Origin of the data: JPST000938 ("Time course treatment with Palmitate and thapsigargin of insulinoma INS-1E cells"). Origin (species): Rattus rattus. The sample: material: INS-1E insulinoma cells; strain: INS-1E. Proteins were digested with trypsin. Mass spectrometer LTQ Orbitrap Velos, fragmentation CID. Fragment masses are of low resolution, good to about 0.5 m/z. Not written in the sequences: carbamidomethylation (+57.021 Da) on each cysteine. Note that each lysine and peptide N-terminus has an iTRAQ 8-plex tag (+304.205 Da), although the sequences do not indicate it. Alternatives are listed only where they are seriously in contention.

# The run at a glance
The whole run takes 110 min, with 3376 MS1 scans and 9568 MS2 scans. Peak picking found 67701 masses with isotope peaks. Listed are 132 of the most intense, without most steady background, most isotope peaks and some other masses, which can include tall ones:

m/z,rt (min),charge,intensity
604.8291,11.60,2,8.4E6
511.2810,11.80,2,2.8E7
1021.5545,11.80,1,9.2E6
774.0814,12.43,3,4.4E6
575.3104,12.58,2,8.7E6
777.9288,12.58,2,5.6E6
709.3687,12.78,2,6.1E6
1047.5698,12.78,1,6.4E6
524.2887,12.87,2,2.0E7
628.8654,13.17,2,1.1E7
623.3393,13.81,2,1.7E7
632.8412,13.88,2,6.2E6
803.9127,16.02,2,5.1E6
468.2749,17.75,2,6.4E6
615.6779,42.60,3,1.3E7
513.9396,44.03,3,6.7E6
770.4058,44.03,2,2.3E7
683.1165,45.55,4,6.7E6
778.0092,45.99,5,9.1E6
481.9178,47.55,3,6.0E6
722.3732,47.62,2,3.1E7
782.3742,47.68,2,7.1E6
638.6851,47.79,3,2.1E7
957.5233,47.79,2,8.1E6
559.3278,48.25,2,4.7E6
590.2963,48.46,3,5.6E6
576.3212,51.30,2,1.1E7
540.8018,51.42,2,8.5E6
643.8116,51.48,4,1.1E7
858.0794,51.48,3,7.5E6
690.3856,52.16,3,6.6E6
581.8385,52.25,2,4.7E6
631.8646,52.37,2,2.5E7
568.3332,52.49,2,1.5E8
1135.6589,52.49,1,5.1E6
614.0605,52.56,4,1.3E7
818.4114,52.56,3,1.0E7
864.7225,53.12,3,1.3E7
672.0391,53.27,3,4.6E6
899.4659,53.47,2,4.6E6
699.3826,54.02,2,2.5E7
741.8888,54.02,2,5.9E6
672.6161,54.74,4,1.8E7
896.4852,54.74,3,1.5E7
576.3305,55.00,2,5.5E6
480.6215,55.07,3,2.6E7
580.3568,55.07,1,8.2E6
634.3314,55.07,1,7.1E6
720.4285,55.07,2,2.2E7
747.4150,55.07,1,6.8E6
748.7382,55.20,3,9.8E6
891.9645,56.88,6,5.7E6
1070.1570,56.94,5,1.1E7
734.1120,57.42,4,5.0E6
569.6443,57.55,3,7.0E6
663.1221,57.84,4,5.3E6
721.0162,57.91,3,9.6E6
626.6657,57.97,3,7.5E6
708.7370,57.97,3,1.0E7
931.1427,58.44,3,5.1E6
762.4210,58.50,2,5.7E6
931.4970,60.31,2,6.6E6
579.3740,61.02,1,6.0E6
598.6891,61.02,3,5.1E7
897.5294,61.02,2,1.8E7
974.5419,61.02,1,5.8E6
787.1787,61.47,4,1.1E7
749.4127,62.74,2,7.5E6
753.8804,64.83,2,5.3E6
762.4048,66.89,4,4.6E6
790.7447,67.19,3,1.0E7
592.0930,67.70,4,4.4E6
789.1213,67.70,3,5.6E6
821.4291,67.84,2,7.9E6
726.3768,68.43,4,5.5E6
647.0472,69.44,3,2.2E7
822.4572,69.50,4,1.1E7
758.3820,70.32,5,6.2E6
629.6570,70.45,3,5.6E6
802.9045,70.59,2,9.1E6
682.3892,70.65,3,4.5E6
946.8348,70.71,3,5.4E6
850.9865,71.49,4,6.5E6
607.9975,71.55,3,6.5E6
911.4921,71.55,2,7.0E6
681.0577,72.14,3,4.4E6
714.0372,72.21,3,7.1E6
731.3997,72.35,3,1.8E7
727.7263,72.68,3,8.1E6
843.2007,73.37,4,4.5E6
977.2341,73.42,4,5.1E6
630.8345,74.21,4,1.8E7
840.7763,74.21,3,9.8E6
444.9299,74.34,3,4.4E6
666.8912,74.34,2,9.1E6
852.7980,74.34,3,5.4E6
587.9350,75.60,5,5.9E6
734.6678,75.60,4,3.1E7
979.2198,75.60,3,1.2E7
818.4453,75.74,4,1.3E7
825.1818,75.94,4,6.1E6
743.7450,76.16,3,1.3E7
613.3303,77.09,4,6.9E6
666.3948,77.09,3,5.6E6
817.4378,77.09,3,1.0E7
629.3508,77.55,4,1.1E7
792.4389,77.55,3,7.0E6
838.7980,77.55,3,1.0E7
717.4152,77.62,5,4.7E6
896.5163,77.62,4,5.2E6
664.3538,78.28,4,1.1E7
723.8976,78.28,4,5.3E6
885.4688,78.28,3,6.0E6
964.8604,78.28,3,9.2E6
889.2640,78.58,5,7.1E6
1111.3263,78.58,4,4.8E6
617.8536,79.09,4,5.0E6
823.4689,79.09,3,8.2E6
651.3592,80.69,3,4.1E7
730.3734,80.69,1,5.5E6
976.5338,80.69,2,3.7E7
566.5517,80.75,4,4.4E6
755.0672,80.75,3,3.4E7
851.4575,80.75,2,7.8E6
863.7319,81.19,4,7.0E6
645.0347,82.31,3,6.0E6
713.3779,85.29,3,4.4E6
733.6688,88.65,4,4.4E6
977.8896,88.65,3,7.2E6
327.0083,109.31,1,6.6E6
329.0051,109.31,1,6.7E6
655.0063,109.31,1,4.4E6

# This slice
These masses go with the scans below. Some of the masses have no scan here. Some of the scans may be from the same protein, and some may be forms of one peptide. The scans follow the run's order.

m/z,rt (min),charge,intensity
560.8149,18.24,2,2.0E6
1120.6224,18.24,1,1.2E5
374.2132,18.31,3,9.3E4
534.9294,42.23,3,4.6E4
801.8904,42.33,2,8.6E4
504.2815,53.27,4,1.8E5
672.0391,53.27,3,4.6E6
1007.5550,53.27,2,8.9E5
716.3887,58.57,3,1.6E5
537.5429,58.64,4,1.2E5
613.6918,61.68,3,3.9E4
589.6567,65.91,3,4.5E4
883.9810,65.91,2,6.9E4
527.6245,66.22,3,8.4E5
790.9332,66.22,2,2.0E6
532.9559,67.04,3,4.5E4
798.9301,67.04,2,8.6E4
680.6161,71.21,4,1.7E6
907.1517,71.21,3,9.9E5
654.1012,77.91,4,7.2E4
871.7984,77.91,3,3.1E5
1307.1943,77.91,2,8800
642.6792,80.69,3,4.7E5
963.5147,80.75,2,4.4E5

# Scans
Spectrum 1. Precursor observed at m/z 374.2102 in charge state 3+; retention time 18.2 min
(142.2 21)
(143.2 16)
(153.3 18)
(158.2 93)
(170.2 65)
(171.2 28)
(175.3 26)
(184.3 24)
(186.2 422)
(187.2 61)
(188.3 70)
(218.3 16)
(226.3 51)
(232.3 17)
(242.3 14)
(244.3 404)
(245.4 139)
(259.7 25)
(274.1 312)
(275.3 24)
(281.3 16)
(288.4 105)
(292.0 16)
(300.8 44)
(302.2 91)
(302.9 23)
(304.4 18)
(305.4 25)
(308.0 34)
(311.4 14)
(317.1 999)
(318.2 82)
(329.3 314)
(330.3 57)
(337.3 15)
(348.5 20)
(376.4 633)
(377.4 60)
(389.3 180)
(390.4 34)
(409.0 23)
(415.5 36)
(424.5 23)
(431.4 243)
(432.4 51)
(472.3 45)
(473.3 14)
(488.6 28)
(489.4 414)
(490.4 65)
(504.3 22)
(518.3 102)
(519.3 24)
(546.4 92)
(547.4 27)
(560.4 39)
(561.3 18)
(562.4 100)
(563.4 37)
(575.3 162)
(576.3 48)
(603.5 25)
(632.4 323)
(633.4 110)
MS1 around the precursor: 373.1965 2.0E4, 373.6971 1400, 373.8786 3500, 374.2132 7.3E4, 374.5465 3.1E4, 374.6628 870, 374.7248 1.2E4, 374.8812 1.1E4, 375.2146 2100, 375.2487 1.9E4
Peptide call: ALGGEDVR
Estimated probability: 0.90
Close rivals: none close
Protein: Alpha-2-HS-glycoprotein (AHSG, P12763, Bos taurus), a common contaminant
Ions assigned: 175.3: y(1), 274.1: y(2), 389.3: y(3), 518.3: y(4), 259.7: y(4)(2+), 575.3: y(5), 288.4: y(5)(2+), 632.4: y(6), 317.1: y(6)(2+), 376.4: b(1), 489.4: b(2), 546.4: b(3), 603.5: b(4), 302.2: b(4)(2+), 158.2: y(1)-NH3, 377.4: b(1) iso1, 390.4: y(3) iso1, 490.4: b(2) iso1, 519.3: y(4) iso1, 547.4: b(3) iso1, 576.3: y(5) iso1, 633.4: y(6) iso1

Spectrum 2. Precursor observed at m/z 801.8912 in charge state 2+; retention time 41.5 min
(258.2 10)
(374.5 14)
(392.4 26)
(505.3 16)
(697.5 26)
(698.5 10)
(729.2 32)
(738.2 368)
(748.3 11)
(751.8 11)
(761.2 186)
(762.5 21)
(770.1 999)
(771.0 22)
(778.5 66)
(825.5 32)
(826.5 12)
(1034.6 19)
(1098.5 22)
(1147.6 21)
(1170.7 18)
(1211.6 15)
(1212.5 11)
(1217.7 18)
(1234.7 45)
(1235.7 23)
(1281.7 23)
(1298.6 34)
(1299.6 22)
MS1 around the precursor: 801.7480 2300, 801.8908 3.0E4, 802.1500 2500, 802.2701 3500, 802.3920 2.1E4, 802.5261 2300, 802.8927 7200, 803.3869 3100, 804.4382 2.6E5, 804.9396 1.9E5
Peptide call: SLGTDLM(ox)NEM(ox)R
Estimated probability: 0.90
Close rivals: none close
Protein: Integrin beta-1 (Itgb1, P49134, Rattus norvegicus)
Ions assigned: 825.5: y(6), 1098.5: y(9), 392.4: b(1), 778.5: b(5), 1281.7: b(9), 826.5: y(6) iso1

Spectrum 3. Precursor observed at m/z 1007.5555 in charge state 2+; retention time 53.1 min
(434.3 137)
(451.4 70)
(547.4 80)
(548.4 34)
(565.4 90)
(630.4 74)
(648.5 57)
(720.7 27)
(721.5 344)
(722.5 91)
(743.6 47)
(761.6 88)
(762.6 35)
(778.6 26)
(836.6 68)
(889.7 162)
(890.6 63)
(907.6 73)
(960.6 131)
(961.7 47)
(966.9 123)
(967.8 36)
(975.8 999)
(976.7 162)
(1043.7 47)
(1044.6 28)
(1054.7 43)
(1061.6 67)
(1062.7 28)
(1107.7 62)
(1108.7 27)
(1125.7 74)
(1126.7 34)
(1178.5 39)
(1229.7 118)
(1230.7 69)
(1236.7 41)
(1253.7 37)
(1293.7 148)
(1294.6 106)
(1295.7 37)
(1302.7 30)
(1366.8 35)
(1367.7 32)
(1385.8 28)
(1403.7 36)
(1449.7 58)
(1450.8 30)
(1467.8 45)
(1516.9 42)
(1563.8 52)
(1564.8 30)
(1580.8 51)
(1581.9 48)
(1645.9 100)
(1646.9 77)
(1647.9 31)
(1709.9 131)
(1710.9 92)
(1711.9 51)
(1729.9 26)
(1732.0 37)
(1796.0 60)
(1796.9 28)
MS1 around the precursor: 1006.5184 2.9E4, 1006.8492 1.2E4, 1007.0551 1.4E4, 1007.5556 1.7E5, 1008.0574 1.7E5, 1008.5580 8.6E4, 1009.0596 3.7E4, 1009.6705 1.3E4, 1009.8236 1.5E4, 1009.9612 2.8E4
Peptide call: ELTLQAM(ox)ADGVNK
Estimated probability: 0.99
Close rivals: none close
Protein: Neuroendocrine convertase 2 (Pcsk2, P28841, Rattus norvegicus)
Ions assigned: 451.4: y(1), 565.4: y(2), 721.5: y(4), 836.6: y(5), 907.6: y(6), 1054.7: y(7), 1125.7: y(8), 1253.7: y(9), 1366.8: y(10), 1467.8: y(11), 1580.8: y(12), 434.3: b(1), 547.4: b(2), 648.5: b(3), 761.6: b(4), 889.7: b(5), 960.6: b(6), 1293.7: b(9), 1449.7: b(11), 1563.8: b(12), 1236.7: y(9)-NH3, 630.4: b(3)-H2O, 743.6: b(4)-H2O, 722.5: y(4) iso1, 762.6: b(4) iso1, 961.7: b(6) iso1, 1126.7: y(8) iso1, 1294.6: b(9) iso1, 1367.7: y(10) iso1, 1564.8: b(12) iso1, 1581.9: y(12) iso1

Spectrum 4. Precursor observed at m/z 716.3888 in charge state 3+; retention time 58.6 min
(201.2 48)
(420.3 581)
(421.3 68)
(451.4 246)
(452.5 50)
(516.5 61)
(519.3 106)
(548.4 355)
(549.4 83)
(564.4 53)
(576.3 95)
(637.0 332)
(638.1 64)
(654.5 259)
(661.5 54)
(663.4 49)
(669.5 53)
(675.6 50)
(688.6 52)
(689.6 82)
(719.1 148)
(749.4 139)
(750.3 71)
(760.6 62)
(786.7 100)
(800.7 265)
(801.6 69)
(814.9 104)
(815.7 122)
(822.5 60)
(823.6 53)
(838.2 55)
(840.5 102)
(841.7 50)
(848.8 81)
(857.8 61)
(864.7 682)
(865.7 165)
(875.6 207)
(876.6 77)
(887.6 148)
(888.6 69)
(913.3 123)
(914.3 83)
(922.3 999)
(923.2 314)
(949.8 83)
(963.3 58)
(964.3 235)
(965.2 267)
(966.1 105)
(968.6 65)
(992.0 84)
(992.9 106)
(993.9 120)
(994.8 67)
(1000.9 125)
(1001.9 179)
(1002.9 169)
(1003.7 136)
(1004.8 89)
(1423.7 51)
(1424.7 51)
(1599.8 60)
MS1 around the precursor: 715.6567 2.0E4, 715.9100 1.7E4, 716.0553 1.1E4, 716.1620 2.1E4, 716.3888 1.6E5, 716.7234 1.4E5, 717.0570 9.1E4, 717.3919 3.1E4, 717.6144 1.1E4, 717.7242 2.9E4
Peptide call: DVGLADRFEEYPK
Estimated probability: 0.99
Close rivals: none close
Protein: N(6)-adenosine-methyltransferase non-catalytic subunit METTL14 (Mettl14, A6HVI9, Rattus norvegicus)
Ions assigned: 451.4: y(1), 548.4: y(2), 840.5: y(4), 637.0: y(7)(2+), 786.7: y(10)(2+), 814.9: y(11)(2+), 864.7: y(12)(2+), 420.3: b(1), 519.3: b(2), 576.3: b(3), 689.6: b(4), 760.6: b(5), 875.6: b(6), 516.5: b(7)(2+), 654.5: b(9)(2+), 719.1: b(10)(2+), 1599.8: b(11), 800.7: b(11)(2+), 848.8: b(12)(2+), 822.5: y(4)-H2O, 661.5: a(4), 421.3: b(1) iso1, 452.5: y(1) iso1, 549.4: y(2) iso1, 841.7: y(4) iso1, 876.6: b(6) iso1

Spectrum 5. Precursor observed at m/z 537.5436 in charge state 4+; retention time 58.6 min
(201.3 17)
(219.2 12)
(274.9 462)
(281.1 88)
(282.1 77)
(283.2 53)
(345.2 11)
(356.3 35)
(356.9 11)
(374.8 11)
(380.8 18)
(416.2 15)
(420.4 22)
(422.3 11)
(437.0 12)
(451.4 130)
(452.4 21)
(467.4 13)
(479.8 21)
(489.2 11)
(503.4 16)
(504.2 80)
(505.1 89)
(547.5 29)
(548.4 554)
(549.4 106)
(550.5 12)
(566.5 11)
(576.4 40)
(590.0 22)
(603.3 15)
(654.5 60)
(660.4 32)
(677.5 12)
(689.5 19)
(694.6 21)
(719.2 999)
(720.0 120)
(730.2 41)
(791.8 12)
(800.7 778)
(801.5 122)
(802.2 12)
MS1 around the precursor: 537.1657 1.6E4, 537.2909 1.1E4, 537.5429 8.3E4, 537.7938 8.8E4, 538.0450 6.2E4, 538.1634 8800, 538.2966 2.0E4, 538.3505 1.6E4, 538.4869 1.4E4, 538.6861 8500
The same neutral mass as scan 4, at another charge and at about the same time. The peaks in common include scan 4's b(1), b(3), b(9)(2+), b(10)(2+), b(11)(2+), y(1) and y(2).
Peptide call: DVGLADRFEEYPK
Estimated probability: 0.99
Close rivals: none close
Protein: N(6)-adenosine-methyltransferase non-catalytic subunit METTL14 (Mettl14, A6HVI9, Rattus norvegicus)
Ions assigned: 451.4: y(1), 548.4: y(2), 274.9: y(2)(2+), 356.3: y(3)(2+), 730.2: y(9)(2+), 420.4: b(1), 576.4: b(3), 590.0: b(8)(2+), 654.5: b(9)(2+), 719.2: b(10)(2+), 800.7: b(11)(2+), 452.4: y(1) iso1, 549.4: y(2) iso1

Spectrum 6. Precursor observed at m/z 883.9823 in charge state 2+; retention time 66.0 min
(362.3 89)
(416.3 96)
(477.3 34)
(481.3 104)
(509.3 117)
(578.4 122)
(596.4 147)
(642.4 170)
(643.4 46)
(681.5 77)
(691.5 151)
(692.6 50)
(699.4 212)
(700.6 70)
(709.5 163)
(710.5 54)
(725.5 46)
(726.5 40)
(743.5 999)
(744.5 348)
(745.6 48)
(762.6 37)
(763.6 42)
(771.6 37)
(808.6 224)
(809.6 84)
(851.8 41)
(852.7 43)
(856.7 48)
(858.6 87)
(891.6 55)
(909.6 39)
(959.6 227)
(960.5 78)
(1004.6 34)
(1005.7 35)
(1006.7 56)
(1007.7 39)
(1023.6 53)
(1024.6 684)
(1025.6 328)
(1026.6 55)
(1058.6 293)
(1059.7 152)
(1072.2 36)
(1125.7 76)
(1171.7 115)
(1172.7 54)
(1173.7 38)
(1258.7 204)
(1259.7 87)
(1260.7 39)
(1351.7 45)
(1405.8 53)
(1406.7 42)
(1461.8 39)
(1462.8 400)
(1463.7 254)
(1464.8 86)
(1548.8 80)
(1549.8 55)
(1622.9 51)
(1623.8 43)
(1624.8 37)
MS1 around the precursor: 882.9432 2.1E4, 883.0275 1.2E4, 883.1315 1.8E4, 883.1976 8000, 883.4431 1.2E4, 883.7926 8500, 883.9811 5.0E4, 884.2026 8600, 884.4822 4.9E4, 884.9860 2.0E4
Peptide call: GFSIVTDTPELQR
Estimated probability: 0.99
Close rivals: none close
Protein: Lasp-2 (Nebl, A6JM82, Rattus norvegicus)
Ions assigned: 416.3: y(3), 642.4: y(5), 743.5: y(6), 858.6: y(7), 959.6: y(8), 1058.6: y(9), 1171.7: y(10), 1258.7: y(11), 1405.8: y(12), 362.3: b(1), 509.3: b(2), 596.4: b(3), 709.5: b(4), 808.6: b(5), 909.6: b(6), 1024.6: b(7), 1125.7: b(8), 1351.7: b(10), 725.5: y(6)-H2O, 578.4: b(3)-H2O, 691.5: b(4)-H2O, 891.6: b(6)-H2O, 1006.7: b(7)-H2O, 481.3: a(2), 681.5: a(4), 643.4: y(5) iso1, 692.6: b(4)-H2O iso1, 710.5: b(4) iso1, 744.5: y(6) iso1, 809.6: b(5) iso1, 960.5: y(8) iso1, 1007.7: b(7)-H2O iso1, 1025.6: b(7) iso1, 1059.7: y(9) iso1, 1172.7: y(10) iso1, 1259.7: y(11) iso1, 1406.7: y(12) iso1

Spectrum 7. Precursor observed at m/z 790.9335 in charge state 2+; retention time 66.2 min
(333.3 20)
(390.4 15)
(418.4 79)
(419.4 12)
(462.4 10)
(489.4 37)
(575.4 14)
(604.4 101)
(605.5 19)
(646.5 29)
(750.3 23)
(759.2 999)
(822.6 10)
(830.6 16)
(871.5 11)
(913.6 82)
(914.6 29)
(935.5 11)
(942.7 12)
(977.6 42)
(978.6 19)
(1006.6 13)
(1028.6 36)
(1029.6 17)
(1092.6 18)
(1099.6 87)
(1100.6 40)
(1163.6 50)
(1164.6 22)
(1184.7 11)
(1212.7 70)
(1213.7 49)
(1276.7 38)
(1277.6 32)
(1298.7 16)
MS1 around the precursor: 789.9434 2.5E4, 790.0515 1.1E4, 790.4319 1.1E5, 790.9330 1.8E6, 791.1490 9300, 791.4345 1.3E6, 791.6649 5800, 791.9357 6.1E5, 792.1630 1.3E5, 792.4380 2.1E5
Peptide call: LADM(ox)ALALESAR
Estimated probability: 0.99
Close rivals: none close
Protein: Short-chain specific acyl-CoA dehydrogenase, mitochondrial (Acads, P15651, Rattus norvegicus)
Ions assigned: 333.3: y(3), 575.4: y(5), 646.5: y(6), 977.6: y(9), 1163.6: y(11), 418.4: b(1), 489.4: b(2), 604.4: b(3), 1006.6: b(7), 390.4: a(1), 419.4: b(1) iso1, 605.5: b(3) iso1, 1164.6: y(11) iso1

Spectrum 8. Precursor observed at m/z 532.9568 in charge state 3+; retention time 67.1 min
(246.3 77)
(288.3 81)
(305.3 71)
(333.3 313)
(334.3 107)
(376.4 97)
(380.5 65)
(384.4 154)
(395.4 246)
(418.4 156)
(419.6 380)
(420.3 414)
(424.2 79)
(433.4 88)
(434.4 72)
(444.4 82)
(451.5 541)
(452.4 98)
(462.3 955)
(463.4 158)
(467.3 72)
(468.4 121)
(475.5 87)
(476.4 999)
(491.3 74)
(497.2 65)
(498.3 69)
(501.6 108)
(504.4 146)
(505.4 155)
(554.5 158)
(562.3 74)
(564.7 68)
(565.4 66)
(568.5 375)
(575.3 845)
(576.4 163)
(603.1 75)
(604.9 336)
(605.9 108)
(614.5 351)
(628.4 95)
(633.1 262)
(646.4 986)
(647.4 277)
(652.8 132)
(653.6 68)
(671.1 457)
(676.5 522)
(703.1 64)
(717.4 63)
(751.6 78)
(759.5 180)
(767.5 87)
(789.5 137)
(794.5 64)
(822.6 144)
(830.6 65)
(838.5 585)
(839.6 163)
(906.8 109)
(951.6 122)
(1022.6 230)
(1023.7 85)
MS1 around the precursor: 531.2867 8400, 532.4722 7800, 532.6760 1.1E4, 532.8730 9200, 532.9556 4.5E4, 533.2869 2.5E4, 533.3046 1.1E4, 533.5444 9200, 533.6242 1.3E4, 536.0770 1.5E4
Compared with scan 7, this peptide measures about 16.00 Da heavier. The peaks in common include scan 7's b(1), y(3), y(5) and y(6). Shifted by that mass: that scan's b(7) to 1022.6.
Peptide call: LADM(diox)ALALESAR
Estimated probability: 0.90
Close rivals: none close
Protein: Short-chain specific acyl-CoA dehydrogenase, mitochondrial (Acads, P15651, Rattus norvegicus)
Ions assigned: 246.3: y(2), 333.3: y(3), 462.3: y(4), 575.3: y(5), 288.3: y(5)(2+), 646.4: y(6), 759.5: y(7), 380.5: y(7)(2+), 830.6: y(8), 497.2: y(9)(2+), 418.4: b(1), 767.5: b(4), 384.4: b(4)(2+), 838.5: b(5), 951.6: b(6), 476.4: b(6)(2+), 1022.6: b(7), 568.5: b(8)(2+), 633.1: b(9)(2+), 676.5: b(10)(2+), 444.4: y(4)-H2O, 628.4: y(6)-H2O, 467.3: b(6)-H2O(2+), 703.1: b(11)-H2O(2+), 463.4: y(4) iso1, 576.4: y(5) iso1, 647.4: y(6) iso1, 839.6: b(5) iso1, 1023.7: b(7) iso1

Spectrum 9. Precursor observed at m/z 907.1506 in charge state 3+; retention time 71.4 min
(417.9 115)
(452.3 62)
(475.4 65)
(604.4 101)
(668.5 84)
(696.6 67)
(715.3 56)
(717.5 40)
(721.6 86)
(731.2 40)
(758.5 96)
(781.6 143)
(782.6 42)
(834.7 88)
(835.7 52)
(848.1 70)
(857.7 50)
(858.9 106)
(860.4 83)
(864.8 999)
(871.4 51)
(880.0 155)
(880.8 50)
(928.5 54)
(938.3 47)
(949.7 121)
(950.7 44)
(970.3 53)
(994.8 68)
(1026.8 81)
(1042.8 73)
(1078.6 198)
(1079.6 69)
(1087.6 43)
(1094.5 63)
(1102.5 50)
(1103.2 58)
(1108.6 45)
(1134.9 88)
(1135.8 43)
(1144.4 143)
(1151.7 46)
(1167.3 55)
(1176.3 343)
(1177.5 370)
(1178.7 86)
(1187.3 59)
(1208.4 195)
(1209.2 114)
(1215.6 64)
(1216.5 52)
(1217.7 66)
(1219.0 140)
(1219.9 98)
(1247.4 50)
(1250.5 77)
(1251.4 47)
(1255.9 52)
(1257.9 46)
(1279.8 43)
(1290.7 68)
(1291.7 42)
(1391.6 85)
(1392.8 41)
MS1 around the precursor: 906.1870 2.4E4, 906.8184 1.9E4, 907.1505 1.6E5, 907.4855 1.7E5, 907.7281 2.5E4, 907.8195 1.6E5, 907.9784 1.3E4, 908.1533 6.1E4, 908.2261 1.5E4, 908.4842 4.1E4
Peptide call: M(ox)TDIM(ox)TEGITIVEDINKR
Estimated probability: 0.99
Close rivals: none close
Protein: Syntaxin-binding protein 1 (Stxbp1, P61765, Rattus norvegicus)
Ions assigned: 721.6: y(3), 834.7: y(4), 417.9: y(4)(2+), 949.7: y(5), 1078.6: y(6), 1177.5: y(7), 1290.7: y(8), 696.6: y(9)(2+), 970.3: y(14)(2+), 1026.8: y(15)(2+), 1134.9: y(17)(2+), 452.3: b(1), 668.5: b(3), 928.5: b(5), 1215.6: b(8), 781.6: b(4) or y(11)(2+), 835.7: y(4) iso1, 950.7: y(5) iso1, 1079.6: y(6) iso1, 1178.7: y(7) iso1, 1216.5: b(8) iso1, 1291.7: y(8) iso1

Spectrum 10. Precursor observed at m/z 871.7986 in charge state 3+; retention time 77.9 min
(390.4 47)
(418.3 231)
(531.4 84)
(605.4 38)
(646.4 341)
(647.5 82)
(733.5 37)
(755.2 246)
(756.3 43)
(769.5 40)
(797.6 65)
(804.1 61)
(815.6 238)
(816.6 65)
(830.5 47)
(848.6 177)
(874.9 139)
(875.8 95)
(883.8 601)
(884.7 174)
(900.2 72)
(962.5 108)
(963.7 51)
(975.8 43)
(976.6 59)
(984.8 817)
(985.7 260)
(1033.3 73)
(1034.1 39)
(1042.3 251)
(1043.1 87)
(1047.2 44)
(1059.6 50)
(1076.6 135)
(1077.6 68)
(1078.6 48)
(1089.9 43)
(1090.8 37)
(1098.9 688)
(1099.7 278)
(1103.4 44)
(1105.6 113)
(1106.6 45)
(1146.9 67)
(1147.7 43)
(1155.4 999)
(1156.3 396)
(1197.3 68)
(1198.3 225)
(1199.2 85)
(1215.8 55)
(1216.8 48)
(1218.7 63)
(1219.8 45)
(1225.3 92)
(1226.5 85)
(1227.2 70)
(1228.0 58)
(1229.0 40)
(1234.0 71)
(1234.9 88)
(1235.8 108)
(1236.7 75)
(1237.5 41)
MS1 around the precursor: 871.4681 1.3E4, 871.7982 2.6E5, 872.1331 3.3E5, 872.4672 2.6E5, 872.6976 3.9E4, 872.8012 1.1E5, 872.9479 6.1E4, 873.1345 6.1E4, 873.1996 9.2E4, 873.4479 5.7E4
Peptide call: LLDSDQELYRNFPLTISER
Estimated probability: 0.99
Close rivals: none close
Protein: Beta-adrenergic receptor kinase 1 (Grk2, P26817, Rattus norvegicus)
Ions assigned: 605.4: y(5), 815.6: y(7), 962.5: y(8), 1076.6: y(9), 755.2: y(12)(2+), 883.8: y(14)(2+), 984.8: y(16)(2+), 1042.3: y(17)(2+), 1098.9: y(18)(2+), 418.3: b(1), 531.4: b(2), 646.4: b(3), 733.5: b(4), 848.6: b(5), 976.6: b(6), 1105.6: b(7), 1218.7: b(8), 769.5: b(10)(2+), 900.2: b(12)(2+), 1155.4: b(17)(2+), 1059.6: y(9)-NH3, 830.5: b(5)-H2O, 390.4: a(1), 647.5: b(3) iso1, 816.6: y(7) iso1, 963.7: y(8) iso1, 1106.6: b(7) iso1, 1219.8: b(8) iso1

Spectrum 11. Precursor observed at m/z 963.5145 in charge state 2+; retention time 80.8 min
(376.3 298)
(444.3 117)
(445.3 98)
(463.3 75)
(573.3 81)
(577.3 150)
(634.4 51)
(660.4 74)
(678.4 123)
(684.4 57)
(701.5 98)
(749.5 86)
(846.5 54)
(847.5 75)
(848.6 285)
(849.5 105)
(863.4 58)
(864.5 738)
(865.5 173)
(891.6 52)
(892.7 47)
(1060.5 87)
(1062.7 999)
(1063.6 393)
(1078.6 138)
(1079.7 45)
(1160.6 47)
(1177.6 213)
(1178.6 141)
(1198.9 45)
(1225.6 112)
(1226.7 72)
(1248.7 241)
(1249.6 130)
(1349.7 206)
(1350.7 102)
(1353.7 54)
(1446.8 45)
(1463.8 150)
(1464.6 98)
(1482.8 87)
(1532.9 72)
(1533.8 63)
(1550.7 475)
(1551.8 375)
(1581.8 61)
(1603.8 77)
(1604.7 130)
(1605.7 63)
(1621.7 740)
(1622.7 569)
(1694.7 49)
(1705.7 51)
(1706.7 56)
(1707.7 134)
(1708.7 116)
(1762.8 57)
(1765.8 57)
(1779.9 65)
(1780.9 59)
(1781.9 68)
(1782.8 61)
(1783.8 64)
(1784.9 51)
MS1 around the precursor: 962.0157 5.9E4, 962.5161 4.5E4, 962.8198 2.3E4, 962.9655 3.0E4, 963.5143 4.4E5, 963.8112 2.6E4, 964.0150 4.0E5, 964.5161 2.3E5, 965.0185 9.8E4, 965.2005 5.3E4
Peptide call: ASNTADTLFQEVLGR
Estimated probability: 0.99
Close rivals: none close
Protein: Exocyst complex component 2 (Exoc2, O54921, Rattus norvegicus)
Ions assigned: 444.3: y(4), 573.3: y(5), 701.5: y(6), 848.6: y(7), 1062.7: y(9), 1177.6: y(10), 1248.7: y(11), 1349.7: y(12), 1463.8: y(13), 1550.7: y(14), 376.3: b(1), 463.3: b(2), 577.3: b(3), 678.4: b(4), 749.5: b(5), 864.5: b(6), 1078.6: b(8), 1225.6: b(9), 1353.7: b(10), 1482.8: b(11), 1581.8: b(12), 684.4: y(6)-NH3, 1160.6: y(10)-NH3, 1446.8: y(13)-NH3, 1532.9: y(14)-H2O, 660.4: b(4)-H2O, 846.5: b(6)-H2O, 847.5: b(6)-NH3, 1060.5: b(8)-H2O, 849.5: y(7) iso1, 865.5: b(6) iso1, 1063.6: y(9) iso1, 1079.7: b(8) iso1, 1178.6: y(10) iso1, 1226.7: b(9) iso1, 1249.6: y(11) iso1, 1350.7: y(12) iso1, 1464.6: y(13) iso1, 1551.8: y(14) iso1

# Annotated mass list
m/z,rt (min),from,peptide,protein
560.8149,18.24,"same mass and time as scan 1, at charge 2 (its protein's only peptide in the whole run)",ALGGEDVR,"AHSG of Bos taurus, a contaminant (rests on one peptide)"
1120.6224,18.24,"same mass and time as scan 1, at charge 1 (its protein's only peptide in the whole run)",ALGGEDVR,"AHSG of Bos taurus, a contaminant (rests on one peptide)"
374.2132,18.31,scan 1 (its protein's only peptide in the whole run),ALGGEDVR,"AHSG of Bos taurus, a contaminant (rests on one peptide)"
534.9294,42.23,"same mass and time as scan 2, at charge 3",SLGTDLM(ox)NEM(ox)R,Itgb1
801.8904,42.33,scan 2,SLGTDLM(ox)NEM(ox)R,Itgb1
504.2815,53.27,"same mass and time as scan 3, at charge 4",ELTLQAM(ox)ADGVNK,Pcsk2
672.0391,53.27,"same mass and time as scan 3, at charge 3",ELTLQAM(ox)ADGVNK,Pcsk2
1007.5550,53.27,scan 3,ELTLQAM(ox)ADGVNK,Pcsk2
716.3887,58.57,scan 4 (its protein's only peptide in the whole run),DVGLADRFEEYPK,Mettl14 (rests on one peptide)
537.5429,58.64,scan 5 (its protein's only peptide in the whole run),DVGLADRFEEYPK,Mettl14 (rests on one peptide)
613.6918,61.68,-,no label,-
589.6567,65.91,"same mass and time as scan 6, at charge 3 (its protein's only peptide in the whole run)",GFSIVTDTPELQR,Nebl (rests on one peptide)
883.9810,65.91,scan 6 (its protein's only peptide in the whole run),GFSIVTDTPELQR,Nebl (rests on one peptide)
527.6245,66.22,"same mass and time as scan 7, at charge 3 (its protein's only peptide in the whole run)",LADM(ox)ALALESAR,Acads (rests on one peptide)
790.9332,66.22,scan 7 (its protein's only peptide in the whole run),LADM(ox)ALALESAR,Acads (rests on one peptide)
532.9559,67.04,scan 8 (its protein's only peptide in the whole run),LADM(diox)ALALESAR,Acads (rests on one peptide)
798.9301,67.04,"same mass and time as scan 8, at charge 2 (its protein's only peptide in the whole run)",LADM(diox)ALALESAR,Acads (rests on one peptide)
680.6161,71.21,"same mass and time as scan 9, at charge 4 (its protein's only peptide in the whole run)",M(ox)TDIM(ox)TEGITIVEDINKR,Stxbp1 (rests on one peptide)
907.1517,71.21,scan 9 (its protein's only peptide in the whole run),M(ox)TDIM(ox)TEGITIVEDINKR,Stxbp1 (rests on one peptide)
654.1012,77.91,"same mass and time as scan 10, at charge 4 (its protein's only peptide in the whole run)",LLDSDQELYRNFPLTISER,Grk2 (rests on one peptide)
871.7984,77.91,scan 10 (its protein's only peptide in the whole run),LLDSDQELYRNFPLTISER,Grk2 (rests on one peptide)
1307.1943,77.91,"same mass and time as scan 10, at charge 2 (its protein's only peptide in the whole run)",LLDSDQELYRNFPLTISER,Grk2 (rests on one peptide)
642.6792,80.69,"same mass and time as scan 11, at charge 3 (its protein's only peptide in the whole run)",ASNTADTLFQEVLGR,Exoc2 (rests on one peptide)
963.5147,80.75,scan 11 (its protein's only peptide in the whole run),ASNTADTLFQEVLGR,Exoc2 (rests on one peptide)